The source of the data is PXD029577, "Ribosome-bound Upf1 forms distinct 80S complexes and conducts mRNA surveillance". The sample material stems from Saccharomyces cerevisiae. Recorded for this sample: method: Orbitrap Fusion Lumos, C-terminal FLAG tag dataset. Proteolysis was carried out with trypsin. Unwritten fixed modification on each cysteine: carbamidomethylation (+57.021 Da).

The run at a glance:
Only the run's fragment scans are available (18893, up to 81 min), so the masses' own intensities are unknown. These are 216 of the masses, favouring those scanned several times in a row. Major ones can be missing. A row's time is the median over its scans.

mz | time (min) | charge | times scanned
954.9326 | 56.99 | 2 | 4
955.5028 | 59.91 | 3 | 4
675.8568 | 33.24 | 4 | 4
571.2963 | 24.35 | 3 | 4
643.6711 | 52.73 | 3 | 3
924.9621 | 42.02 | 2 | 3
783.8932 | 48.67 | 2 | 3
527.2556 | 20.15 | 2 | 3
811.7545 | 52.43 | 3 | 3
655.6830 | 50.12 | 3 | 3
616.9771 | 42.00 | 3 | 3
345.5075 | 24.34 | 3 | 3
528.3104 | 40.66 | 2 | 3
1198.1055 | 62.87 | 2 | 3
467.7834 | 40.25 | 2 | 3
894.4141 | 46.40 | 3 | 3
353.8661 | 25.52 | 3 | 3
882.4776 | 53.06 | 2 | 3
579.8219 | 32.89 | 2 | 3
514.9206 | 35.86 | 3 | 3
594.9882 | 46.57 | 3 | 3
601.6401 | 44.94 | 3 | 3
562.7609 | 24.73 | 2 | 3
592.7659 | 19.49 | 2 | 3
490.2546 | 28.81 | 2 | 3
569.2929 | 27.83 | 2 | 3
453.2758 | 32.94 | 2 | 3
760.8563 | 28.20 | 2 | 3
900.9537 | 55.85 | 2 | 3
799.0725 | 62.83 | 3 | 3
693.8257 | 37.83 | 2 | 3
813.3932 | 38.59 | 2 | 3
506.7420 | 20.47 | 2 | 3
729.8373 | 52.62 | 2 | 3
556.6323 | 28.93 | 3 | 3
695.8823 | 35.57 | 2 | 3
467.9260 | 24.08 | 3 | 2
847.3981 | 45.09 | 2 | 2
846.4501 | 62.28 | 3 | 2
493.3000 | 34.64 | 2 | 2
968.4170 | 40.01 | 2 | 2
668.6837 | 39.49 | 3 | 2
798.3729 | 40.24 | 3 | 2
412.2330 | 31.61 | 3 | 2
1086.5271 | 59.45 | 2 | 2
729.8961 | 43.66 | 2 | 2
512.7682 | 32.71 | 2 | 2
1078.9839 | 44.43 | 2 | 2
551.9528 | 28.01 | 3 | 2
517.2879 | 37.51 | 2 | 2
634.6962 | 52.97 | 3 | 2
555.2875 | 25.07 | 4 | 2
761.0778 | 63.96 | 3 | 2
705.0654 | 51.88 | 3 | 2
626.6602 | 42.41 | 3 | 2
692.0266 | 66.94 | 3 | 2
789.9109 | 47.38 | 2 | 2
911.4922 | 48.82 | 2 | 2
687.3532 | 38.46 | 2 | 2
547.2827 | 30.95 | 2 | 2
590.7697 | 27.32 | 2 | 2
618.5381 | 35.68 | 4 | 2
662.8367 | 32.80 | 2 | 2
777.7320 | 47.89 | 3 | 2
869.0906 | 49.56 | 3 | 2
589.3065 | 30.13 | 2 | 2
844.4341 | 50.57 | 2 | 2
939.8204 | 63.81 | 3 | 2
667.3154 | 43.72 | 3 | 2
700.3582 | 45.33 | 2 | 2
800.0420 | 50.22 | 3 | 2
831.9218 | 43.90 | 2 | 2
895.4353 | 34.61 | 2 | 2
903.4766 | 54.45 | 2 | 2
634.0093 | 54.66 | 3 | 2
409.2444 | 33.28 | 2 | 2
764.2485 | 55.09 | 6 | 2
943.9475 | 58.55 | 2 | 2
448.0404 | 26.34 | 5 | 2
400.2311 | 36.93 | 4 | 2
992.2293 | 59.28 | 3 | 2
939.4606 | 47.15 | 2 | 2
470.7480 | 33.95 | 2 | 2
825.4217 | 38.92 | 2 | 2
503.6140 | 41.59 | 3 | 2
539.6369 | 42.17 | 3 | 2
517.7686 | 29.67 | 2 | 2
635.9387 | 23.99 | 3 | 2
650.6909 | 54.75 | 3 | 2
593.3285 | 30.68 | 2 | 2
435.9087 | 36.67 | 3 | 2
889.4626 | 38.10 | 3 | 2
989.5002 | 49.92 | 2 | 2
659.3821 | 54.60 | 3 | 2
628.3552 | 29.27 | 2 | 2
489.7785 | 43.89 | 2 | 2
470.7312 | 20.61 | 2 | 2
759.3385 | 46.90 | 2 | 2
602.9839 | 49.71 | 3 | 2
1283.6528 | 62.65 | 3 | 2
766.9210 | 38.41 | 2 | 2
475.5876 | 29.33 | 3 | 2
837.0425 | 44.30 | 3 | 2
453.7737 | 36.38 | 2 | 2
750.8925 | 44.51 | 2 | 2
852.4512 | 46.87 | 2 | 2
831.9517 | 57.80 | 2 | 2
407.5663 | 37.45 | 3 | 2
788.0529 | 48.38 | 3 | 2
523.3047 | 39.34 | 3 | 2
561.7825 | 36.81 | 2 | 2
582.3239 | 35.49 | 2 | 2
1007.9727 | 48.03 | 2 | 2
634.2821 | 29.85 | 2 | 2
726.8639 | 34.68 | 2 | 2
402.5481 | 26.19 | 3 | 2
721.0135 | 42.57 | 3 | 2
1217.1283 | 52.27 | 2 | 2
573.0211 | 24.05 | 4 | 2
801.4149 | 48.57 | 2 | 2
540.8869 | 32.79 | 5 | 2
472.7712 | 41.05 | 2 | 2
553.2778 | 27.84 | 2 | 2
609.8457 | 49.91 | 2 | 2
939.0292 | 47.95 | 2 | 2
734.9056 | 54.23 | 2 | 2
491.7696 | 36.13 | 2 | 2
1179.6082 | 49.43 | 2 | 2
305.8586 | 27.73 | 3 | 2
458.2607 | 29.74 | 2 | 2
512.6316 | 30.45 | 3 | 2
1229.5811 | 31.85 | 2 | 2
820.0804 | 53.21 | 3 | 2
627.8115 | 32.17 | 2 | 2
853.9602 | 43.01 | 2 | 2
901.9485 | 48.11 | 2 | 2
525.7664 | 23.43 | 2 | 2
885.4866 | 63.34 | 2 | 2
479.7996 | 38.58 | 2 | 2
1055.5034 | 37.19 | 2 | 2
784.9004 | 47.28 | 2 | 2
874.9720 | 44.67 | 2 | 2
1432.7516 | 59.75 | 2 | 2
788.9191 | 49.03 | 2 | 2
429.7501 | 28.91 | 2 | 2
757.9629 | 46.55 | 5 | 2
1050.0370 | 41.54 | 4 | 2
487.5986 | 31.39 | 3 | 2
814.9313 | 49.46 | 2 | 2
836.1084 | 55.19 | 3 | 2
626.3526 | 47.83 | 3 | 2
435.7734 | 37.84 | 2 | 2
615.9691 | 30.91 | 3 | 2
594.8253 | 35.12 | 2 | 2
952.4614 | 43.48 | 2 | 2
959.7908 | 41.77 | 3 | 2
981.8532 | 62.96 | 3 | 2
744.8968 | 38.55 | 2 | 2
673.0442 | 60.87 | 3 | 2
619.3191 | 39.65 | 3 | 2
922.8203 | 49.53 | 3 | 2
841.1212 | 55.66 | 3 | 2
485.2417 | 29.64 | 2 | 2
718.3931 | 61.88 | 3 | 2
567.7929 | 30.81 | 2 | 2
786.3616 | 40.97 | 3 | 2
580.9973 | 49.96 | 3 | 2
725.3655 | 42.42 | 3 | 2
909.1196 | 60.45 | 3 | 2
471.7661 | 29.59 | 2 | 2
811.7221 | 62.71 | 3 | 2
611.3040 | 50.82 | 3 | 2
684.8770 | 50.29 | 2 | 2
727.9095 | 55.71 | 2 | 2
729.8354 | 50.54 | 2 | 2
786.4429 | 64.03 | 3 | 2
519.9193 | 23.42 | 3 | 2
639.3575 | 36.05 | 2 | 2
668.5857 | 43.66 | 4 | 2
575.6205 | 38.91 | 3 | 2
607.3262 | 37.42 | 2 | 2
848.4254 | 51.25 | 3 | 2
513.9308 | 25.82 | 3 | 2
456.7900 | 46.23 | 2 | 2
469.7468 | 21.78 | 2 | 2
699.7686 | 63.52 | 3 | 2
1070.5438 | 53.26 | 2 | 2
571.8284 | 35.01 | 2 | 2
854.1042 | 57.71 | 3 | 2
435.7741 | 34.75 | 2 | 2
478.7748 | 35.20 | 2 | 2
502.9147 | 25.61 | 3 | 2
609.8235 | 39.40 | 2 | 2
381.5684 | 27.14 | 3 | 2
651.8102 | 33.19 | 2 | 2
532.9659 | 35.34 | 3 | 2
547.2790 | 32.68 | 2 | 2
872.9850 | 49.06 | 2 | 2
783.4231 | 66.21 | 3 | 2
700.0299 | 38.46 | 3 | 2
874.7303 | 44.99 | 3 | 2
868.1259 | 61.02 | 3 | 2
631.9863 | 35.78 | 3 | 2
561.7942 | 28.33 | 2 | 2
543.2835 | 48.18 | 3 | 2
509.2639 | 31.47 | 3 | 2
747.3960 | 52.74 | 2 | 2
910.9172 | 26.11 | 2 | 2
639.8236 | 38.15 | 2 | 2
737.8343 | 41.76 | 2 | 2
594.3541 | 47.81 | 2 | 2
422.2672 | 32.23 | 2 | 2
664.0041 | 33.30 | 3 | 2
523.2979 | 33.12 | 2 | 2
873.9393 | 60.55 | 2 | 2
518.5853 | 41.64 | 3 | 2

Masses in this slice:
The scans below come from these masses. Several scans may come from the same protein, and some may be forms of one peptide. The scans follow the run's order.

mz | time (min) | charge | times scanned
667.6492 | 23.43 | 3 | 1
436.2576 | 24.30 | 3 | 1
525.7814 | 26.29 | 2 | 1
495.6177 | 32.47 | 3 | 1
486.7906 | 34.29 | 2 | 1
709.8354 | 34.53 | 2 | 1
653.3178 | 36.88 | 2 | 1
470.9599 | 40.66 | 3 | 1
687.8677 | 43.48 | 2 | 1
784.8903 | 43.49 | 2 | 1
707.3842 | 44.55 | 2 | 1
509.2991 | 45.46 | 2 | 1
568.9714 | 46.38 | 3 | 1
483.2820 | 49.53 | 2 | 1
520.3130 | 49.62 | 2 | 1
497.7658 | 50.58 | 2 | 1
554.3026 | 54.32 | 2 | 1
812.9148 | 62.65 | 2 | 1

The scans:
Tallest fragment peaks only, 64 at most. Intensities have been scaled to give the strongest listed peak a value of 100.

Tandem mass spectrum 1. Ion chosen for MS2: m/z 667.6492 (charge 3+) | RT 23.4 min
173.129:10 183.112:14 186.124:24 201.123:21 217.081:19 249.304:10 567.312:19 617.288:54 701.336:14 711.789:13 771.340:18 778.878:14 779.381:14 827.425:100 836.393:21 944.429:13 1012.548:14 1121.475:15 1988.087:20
Possible peptides:
  LSEDGVTDGDGKPIPESER, probability 90%
Annotated peaks:
* 617.288 = y_5
* 827.425 = y_7
* 1012.548 = y_9
* 778.878 = y_15++
* 836.393 = y_16++
* 944.429 = y_18++
* 201.123 = b_2
* 183.112 = b_2-H2O
* 173.129 = a_2
* 186.124 = int(GK)
* 217.081 = int(SE)
* 779.381 = y_15++ M+1

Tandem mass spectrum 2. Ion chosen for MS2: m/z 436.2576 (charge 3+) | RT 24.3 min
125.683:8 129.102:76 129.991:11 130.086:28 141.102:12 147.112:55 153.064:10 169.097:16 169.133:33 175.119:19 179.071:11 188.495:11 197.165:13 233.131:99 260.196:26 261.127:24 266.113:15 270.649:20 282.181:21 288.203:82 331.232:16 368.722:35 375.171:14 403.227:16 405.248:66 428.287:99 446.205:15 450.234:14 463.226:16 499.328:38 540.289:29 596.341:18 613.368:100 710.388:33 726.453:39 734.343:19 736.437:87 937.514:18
Possible peptides:
  KIQNLGIHDIR, probability 99%
Annotated peaks:
* 175.119 = y_1
* 288.203 = y_2
* 403.227 = y_3
* 540.289 = y_4
* 270.649 = y_4++
* 710.388 = y_6
* 937.514 = y_8

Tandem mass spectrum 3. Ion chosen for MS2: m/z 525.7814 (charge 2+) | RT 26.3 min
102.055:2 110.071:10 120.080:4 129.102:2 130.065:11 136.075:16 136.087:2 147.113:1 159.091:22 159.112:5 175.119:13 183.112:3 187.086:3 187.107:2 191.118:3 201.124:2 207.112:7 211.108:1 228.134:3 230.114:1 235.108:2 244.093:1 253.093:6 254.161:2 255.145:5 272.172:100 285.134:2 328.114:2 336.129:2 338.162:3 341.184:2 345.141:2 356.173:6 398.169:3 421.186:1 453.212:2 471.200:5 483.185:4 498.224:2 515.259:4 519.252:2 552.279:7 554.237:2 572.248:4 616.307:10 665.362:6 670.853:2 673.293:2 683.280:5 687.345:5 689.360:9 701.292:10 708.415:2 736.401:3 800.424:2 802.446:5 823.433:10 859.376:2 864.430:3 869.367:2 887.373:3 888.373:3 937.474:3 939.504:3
Possible peptides:
  LNSAIVYDR, probability 99%
Annotated peaks:
* 175.119 = y_1
* 453.212 = y_3
* 552.279 = y_4
* 665.362 = y_5
* 736.401 = y_6
* 823.433 = y_7
* 937.474 = y_8
* 228.134 = b_2
* 211.108 = b_2-NH3
* 136.075 = imm(Y)

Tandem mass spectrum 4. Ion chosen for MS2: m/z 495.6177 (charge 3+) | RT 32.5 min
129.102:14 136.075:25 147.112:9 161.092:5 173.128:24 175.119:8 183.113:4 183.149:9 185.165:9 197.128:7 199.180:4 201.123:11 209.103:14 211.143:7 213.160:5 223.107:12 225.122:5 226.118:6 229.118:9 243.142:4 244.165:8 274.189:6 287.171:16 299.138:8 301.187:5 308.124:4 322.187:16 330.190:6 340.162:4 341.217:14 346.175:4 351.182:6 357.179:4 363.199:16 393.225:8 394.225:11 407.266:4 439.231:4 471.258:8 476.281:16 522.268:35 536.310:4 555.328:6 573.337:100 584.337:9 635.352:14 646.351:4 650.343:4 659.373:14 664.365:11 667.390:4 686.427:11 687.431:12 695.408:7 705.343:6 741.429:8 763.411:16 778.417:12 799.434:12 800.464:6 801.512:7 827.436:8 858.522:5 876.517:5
Possible peptides:
  NKVEITNLPLSTR, probability 99%
Annotated peaks:
* 175.119 = y_1
* 363.199 = y_3
* 476.281 = y_4
* 573.337 = y_5
* 287.171 = y_5++
* 686.427 = y_6
* 800.464 = y_7
* 243.142 = b_2
* 471.258 = b_4
* 584.337 = b_5
* 799.434 = b_7
* 346.175 = y_3-NH3
* 555.328 = y_5-H2O
* 226.118 = b_2-NH3

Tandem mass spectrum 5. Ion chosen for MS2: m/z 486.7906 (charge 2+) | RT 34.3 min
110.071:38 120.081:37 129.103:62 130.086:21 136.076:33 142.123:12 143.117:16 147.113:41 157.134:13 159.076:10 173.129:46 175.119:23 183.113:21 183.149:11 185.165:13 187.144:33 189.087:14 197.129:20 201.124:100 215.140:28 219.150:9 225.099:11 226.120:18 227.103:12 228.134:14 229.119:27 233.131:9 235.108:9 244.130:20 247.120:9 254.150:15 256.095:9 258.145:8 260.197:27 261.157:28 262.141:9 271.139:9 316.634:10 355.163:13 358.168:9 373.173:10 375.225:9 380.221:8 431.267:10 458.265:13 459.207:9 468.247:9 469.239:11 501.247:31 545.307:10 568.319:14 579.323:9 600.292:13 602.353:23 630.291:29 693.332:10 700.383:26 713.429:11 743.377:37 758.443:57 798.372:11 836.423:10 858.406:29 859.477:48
Possible peptides:
  ITGVNLDLK, probability 99%
Annotated peaks:
* 147.113 = y_1
* 260.197 = y_2
* 375.225 = y_3
* 602.353 = y_5
* 758.443 = y_7
* 215.140 = b_2
* 129.103 = y_1-H2O
* 130.086 = y_1-NH3
* 197.129 = b_2-H2O
* 254.150 = b_3-H2O
* 468.247 = b_5-NH3
* 187.144 = a_2
* 258.145 = int(TGV)
* 271.139 = int(GVN)

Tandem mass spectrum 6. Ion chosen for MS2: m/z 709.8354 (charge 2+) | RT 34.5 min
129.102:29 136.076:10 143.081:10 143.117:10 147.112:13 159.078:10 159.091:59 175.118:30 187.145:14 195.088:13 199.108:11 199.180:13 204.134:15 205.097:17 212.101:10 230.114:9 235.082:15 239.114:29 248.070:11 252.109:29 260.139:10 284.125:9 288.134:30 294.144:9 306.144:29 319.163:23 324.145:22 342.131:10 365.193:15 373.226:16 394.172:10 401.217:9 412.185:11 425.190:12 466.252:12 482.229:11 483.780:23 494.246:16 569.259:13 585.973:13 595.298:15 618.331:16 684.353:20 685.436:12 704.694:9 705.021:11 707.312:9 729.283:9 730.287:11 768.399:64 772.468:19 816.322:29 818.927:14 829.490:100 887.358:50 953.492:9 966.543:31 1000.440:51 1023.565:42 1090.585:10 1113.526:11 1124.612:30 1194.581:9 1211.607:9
Possible peptides:
  FGTILASCSYDGK, probability 99%
Annotated peaks:
* 147.112 = y_1
* 204.134 = y_2
* 319.163 = y_3
* 482.229 = y_4
* 569.259 = y_5
* 729.283 = y_6
* 816.322 = y_7
* 887.358 = y_8
* 1000.440 = y_9
* 1113.526 = y_10
* 205.097 = b_2
* 306.144 = b_3
* 129.102 = y_1-H2O
* 288.134 = b_3-H2O
* 401.217 = b_4-H2O
* 136.076 = imm(Y)

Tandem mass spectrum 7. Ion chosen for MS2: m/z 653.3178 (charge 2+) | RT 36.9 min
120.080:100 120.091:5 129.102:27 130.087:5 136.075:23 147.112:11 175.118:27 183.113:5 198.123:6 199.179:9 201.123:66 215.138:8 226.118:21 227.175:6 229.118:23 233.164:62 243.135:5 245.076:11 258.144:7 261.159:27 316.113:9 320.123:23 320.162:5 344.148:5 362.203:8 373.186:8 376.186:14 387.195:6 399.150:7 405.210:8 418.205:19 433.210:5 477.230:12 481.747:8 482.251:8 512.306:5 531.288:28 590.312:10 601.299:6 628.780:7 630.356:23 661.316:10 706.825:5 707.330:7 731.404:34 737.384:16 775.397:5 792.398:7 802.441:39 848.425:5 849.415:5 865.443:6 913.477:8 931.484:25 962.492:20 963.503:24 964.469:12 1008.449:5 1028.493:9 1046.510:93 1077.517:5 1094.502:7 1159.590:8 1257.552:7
Possible peptides:
  DLDPQFLDTNK, probability 99%
Annotated peaks:
* 147.112 = y_1
* 261.159 = y_2
* 362.203 = y_3
* 477.230 = y_4
* 590.312 = y_5
* 737.384 = y_6
* 865.443 = y_7
* 962.492 = y_8
* 481.747 = y_8++
* 1077.517 = y_9
* 229.118 = b_2
* 344.148 = b_3
* 129.102 = y_1-H2O
* 130.087 = y_1-NH3
* 201.123 = a_2
* 373.186 = int(PQF)
* 376.186 = int(FLD)
* 601.299 = int(PQFLD)
* 120.080 = imm(F)
* 482.251 = y_8++ M+1

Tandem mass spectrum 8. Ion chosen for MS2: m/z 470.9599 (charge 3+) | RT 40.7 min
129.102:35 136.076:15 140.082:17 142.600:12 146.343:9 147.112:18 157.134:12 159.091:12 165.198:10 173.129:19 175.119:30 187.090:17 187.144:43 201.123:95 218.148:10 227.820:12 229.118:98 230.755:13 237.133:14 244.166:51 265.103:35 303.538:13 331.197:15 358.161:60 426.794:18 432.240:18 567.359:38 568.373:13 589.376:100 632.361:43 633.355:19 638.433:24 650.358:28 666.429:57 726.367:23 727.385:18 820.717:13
Possible peptides:
  SLRPLVLSLTSPK, probability 99%
Annotated peaks:
* 147.112 = y_1
* 244.166 = y_2
* 331.197 = y_3
* 632.361 = y_6
* 201.123 = b_2
* 567.359 = b_5
* 666.429 = b_6
* 129.102 = y_1-H2O
* 173.129 = a_2
* 638.433 = a_6

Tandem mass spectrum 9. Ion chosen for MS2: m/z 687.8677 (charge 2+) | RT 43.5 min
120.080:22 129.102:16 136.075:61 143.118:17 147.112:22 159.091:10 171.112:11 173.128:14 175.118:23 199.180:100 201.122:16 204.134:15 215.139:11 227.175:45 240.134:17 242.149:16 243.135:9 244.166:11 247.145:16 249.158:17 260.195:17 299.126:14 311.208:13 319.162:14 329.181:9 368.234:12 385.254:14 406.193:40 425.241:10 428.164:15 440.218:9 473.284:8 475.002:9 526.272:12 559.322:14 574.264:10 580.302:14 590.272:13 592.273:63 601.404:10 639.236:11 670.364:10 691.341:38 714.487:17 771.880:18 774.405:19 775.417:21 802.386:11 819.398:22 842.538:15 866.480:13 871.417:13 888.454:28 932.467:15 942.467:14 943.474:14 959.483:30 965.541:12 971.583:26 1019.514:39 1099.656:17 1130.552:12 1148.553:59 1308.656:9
Possible peptides:
  LLESLQVWSDGK, probability 99%
Annotated peaks:
* 147.112 = y_1
* 204.134 = y_2
* 319.162 = y_3
* 406.193 = y_4
* 592.273 = y_5
* 691.341 = y_6
* 819.398 = y_7
* 1019.514 = y_9
* 1148.553 = y_10
* 227.175 = b_2
* 129.102 = y_1-H2O
* 574.264 = y_5-H2O
* 1130.552 = y_10-H2O
* 425.241 = b_4-H2O
* 199.180 = a_2
* 173.128 = int(SL-CO)
* 201.122 = int(SL)
* 215.139 = int(LE-CO)
* 242.149 = int(LQ)
* 243.135 = int(LE)
* 329.181 = int(SLQ)
* 159.091 = imm(W)

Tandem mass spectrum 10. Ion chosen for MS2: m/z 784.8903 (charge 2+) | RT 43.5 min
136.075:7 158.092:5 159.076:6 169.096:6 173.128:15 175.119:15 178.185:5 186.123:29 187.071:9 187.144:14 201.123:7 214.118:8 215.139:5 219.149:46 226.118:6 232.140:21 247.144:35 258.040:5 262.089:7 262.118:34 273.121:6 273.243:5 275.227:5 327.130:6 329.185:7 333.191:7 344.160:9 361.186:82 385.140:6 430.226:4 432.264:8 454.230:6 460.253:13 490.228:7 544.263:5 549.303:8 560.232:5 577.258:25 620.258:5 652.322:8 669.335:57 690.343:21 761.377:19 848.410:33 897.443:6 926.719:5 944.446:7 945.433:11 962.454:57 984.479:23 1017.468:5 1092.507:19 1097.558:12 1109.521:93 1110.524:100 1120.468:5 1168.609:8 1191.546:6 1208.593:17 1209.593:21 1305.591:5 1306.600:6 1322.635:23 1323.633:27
Possible peptides:
  VFNVFNSAISEEGR, probability 99%
Annotated peaks:
* 175.119 = y_1
* 232.140 = y_2
* 490.228 = y_4
* 577.258 = y_5
* 690.343 = y_6
* 761.377 = y_7
* 848.410 = y_8
* 962.454 = y_9
* 1109.521 = y_10
* 1322.635 = y_12
* 247.144 = b_2
* 361.186 = b_3
* 460.253 = b_4
* 1208.593 = b_11
* 158.092 = y_1-NH3
* 560.232 = y_5-NH3
* 944.446 = y_9-H2O
* 945.433 = y_9-NH3
* 1092.507 = y_10-NH3
* 1305.591 = y_12-NH3
* 344.160 = b_3-NH3
* 219.149 = a_2
* 333.191 = a_3
* 159.076 = int(SA)
* 173.128 = int(IS-CO)
* 186.123 = int(NV-CO)
* 187.071 = int(EG)
* 201.123 = int(IS)
* 214.118 = int(NV)
* 262.118 = int(FN)
* 273.121 = int(NSA)
* 1110.524 = y_10 M+1
* 1209.593 = b_11 M+1
* 1306.600 = y_12-NH3 M+1
* 1323.633 = y_12 M+1

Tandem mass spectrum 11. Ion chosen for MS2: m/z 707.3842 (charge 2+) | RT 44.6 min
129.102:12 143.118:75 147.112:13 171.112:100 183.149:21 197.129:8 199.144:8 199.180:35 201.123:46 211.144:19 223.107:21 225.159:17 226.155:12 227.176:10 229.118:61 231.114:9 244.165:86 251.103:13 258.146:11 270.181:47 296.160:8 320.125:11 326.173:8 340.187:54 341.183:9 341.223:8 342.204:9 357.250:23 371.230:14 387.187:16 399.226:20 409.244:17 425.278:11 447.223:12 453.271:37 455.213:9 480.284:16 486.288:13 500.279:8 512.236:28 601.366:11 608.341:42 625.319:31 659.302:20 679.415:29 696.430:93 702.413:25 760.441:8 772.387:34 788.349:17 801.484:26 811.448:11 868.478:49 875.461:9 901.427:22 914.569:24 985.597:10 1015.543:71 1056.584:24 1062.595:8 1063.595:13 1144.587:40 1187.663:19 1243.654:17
Possible peptides:
  AVVEFGDPIEIPK, probability 99%
Annotated peaks:
* 147.112 = y_1
* 244.165 = y_2
* 357.250 = y_3
* 486.288 = y_4
* 696.430 = y_6
* 811.448 = y_7
* 868.478 = y_8
* 1015.543 = y_9
* 1144.587 = y_10
* 1243.654 = y_11
* 171.112 = b_2
* 270.181 = b_3
* 399.226 = b_4
* 129.102 = y_1-H2O
* 226.155 = y_2-H2O
* 143.118 = a_2
* 371.230 = a_4
* 183.149 = int(PI-CO)
* 199.144 = int(VV)
* 201.123 = int(VE-CO)
* 211.144 = int(PI)
* 229.118 = int(VE)
* 320.125 = int(FGD)
* 326.173 = int(DPI)
* 340.187 = int(PIE)
* 453.271 = int(PIEI)
* 455.213 = int(DPIE)

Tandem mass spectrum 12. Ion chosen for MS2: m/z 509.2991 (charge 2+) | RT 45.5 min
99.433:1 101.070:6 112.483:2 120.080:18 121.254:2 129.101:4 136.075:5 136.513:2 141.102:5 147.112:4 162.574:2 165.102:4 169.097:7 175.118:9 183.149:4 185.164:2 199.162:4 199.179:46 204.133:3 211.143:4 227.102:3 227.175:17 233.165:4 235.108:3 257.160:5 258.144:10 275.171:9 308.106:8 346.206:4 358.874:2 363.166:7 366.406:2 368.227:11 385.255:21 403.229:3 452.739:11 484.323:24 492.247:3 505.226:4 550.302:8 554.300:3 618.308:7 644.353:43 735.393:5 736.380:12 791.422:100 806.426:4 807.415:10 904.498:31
Possible peptides:
  ILFCVPLR, probability 99%
Annotated peaks:
* 175.118 = y_1
* 385.255 = y_3
* 484.323 = y_4
* 644.353 = y_5
* 791.422 = y_6
* 904.498 = y_7
* 227.175 = b_2
* 368.227 = y_3-NH3
* 199.179 = a_2
* 183.149 = int(PL-CO)
* 211.143 = int(PL)
* 308.106 = int(FC)
* 120.080 = imm(F)

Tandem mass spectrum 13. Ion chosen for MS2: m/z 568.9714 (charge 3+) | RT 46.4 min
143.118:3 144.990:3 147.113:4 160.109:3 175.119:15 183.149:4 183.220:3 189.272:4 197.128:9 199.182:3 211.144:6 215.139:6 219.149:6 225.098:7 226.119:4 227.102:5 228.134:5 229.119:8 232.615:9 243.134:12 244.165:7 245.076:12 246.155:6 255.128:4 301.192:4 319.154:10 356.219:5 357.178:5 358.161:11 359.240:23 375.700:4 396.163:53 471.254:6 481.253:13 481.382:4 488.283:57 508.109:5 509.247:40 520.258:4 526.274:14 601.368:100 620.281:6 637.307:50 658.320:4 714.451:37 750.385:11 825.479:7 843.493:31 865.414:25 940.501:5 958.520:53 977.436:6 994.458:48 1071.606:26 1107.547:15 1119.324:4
Possible peptides:
  TQKEIFDQNNKALR, probability 90%
Annotated peaks:
* 175.119 = y_1
* 359.240 = y_3
* 601.368 = y_5
* 301.192 = y_5++
* 843.493 = y_7
* 958.520 = y_8
* 940.501 = y_8-H2O

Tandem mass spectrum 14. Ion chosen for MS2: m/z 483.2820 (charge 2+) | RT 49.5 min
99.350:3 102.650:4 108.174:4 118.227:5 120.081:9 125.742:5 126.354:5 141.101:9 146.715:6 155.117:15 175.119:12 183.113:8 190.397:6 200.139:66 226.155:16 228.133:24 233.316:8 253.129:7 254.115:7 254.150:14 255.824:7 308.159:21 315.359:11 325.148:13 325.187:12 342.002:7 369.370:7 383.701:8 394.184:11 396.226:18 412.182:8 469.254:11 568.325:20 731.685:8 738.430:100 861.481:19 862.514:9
Possible peptides:
  NLGLVFFR, probability 98%
Annotated peaks:
* 175.119 = y_1
* 469.254 = y_3
* 568.325 = y_4
* 738.430 = y_6
* 228.133 = b_2
* 200.139 = a_2
* 120.081 = imm(F)

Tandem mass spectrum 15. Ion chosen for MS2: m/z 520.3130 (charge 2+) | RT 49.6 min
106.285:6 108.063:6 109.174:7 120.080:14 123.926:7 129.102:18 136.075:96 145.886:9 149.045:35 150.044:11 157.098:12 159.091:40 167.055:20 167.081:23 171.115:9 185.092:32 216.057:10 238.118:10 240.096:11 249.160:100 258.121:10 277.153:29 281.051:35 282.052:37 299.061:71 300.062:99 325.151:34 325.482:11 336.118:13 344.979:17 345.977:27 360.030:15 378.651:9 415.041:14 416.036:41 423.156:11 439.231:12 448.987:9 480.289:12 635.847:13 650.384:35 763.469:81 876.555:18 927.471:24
Possible peptides:
  YLLGLSFVK, probability 99%
Annotated peaks:
* 650.384 = y_6
* 763.469 = y_7
* 876.555 = y_8
* 277.153 = b_2
* 129.102 = y_1-H2O
* 249.160 = a_2
* 120.080 = imm(F)
* 136.075 = imm(Y)

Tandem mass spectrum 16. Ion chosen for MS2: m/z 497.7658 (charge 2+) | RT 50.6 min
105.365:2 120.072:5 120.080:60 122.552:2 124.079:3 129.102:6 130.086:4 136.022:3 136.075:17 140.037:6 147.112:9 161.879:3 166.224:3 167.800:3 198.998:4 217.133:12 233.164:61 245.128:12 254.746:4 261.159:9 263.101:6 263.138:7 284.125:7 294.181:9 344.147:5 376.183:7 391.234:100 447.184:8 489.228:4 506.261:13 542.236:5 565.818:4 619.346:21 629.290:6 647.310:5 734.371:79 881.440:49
Possible peptides:
  LFDLDPFK, probability 99%
Annotated peaks:
* 147.112 = y_1
* 294.181 = y_2
* 391.234 = y_3
* 506.261 = y_4
* 619.346 = y_5
* 734.371 = y_6
* 881.440 = y_7
* 261.159 = b_2
* 376.183 = b_3
* 129.102 = y_1-H2O
* 130.086 = y_1-NH3
* 233.164 = a_2
* 217.133 = int(PF-CO)
* 245.128 = int(PF)
* 263.101 = int(FD)
* 344.147 = int(DLD)
* 120.080 = imm(F)

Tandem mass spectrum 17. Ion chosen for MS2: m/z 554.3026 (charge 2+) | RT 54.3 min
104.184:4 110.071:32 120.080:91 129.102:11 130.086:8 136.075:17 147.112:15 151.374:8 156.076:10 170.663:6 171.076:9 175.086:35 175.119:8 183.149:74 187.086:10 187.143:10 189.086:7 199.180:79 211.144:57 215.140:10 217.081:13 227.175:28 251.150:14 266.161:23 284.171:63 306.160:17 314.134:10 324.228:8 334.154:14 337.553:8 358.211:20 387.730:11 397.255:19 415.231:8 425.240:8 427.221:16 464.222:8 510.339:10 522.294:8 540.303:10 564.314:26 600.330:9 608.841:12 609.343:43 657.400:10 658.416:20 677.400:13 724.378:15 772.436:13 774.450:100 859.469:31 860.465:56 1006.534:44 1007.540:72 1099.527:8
Possible peptides:
  FWPLFIER, probability 98%
Annotated peaks:
* 175.119 = y_1
* 564.314 = y_4
* 677.400 = y_5
* 774.450 = y_6
* 387.730 = y_6++
* 334.154 = b_2
* 306.160 = a_2
* 358.211 = int(PLF)
* 120.080 = imm(F)
Probably co-isolated: ILTDPLFSDFLIHK/3 at m/z 553.64, with y_1 147.112, b_2 227.175, y_2 284.171, y_3 397.255, y_4 510.339, b_5 540.303, y_6 772.436, y_7 859.469, y_8 1006.534

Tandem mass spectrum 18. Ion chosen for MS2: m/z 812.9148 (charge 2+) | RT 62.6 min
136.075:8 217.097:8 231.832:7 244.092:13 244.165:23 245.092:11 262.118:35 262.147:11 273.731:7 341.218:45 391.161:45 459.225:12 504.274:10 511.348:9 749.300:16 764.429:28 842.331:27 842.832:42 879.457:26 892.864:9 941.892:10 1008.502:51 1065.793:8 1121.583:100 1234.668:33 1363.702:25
Possible peptides:
  FNEILEDFLELSR, probability 99%
Annotated peaks:
* 262.147 = y_2
* 504.274 = y_4
* 764.429 = y_6
* 879.457 = y_7
* 1008.502 = y_8
* 1121.583 = y_9
* 1234.668 = y_10
* 262.118 = b_2
* 391.161 = b_3
* 245.092 = b_2-NH3
* 244.092 = int(NE)

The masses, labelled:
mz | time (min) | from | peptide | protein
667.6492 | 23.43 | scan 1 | LSEDGVTDGDGKPIPESER | RSC3
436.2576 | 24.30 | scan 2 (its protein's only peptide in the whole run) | KIQNLGIHDIR | ENT5 (rests on one peptide)
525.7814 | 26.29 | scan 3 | LNSAIVYDR | RNR1 (or a close relative)
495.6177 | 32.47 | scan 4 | NKVEITNLPLSTR | YLR419W
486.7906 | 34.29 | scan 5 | ITGVNLDLK | RSC3
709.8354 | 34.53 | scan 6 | FGTILASCSYDGK | SEC13
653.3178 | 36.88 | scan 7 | DLDPQFLDTNK | RSC3
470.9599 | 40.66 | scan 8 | SLRPLVLSLTSPK | SCT1
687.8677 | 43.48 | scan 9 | LLESLQVWSDGK | GRX6
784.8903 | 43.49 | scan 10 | VFNVFNSAISEEGR | RSC3
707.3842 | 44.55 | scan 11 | AVVEFGDPIEIPK | SCT1
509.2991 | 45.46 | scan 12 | ILFCVPLR | ANP1
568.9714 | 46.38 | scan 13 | TQKEIFDQNNKALR | CDC16
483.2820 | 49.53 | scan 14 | NLGLVFFR | SCT1
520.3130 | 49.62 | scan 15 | YLLGLSFVK | CDC16
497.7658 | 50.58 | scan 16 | LFDLDPFK | YLR419W
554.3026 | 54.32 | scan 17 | FWPLFIER | TFC7
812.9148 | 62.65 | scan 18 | FNEILEDFLELSR | RSC3

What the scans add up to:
- Scans 1, 5, 7, 10 and 18: 5 peptides of Chromatin structure-remodeling complex protein RSC3 (RSC3, Q06639). These scans cover residues 200-208, 235-253, 262-286 and 661-673 of its 885 residues.
- Scans 4 and 16: 2 peptides of Putative ATP-dependent RNA helicase YLR419W (YLR419W, Q06698). These scans cover residues 186-193 and 357-369 of its 1435 residues.
- Scans 8, 11 and 14: 3 peptides of Glycerol-3-phosphate O-acyltransferase 1 (SCT1, P32784). These scans cover residues 303-315, 432-439 and 554-566 of its 759 residues.
- Scans 13 and 15: 2 peptides of Anaphase-promoting complex subunit CDC16 (CDC16, P09798). These scans cover residues 300-308 and 803-816 of its 840 residues.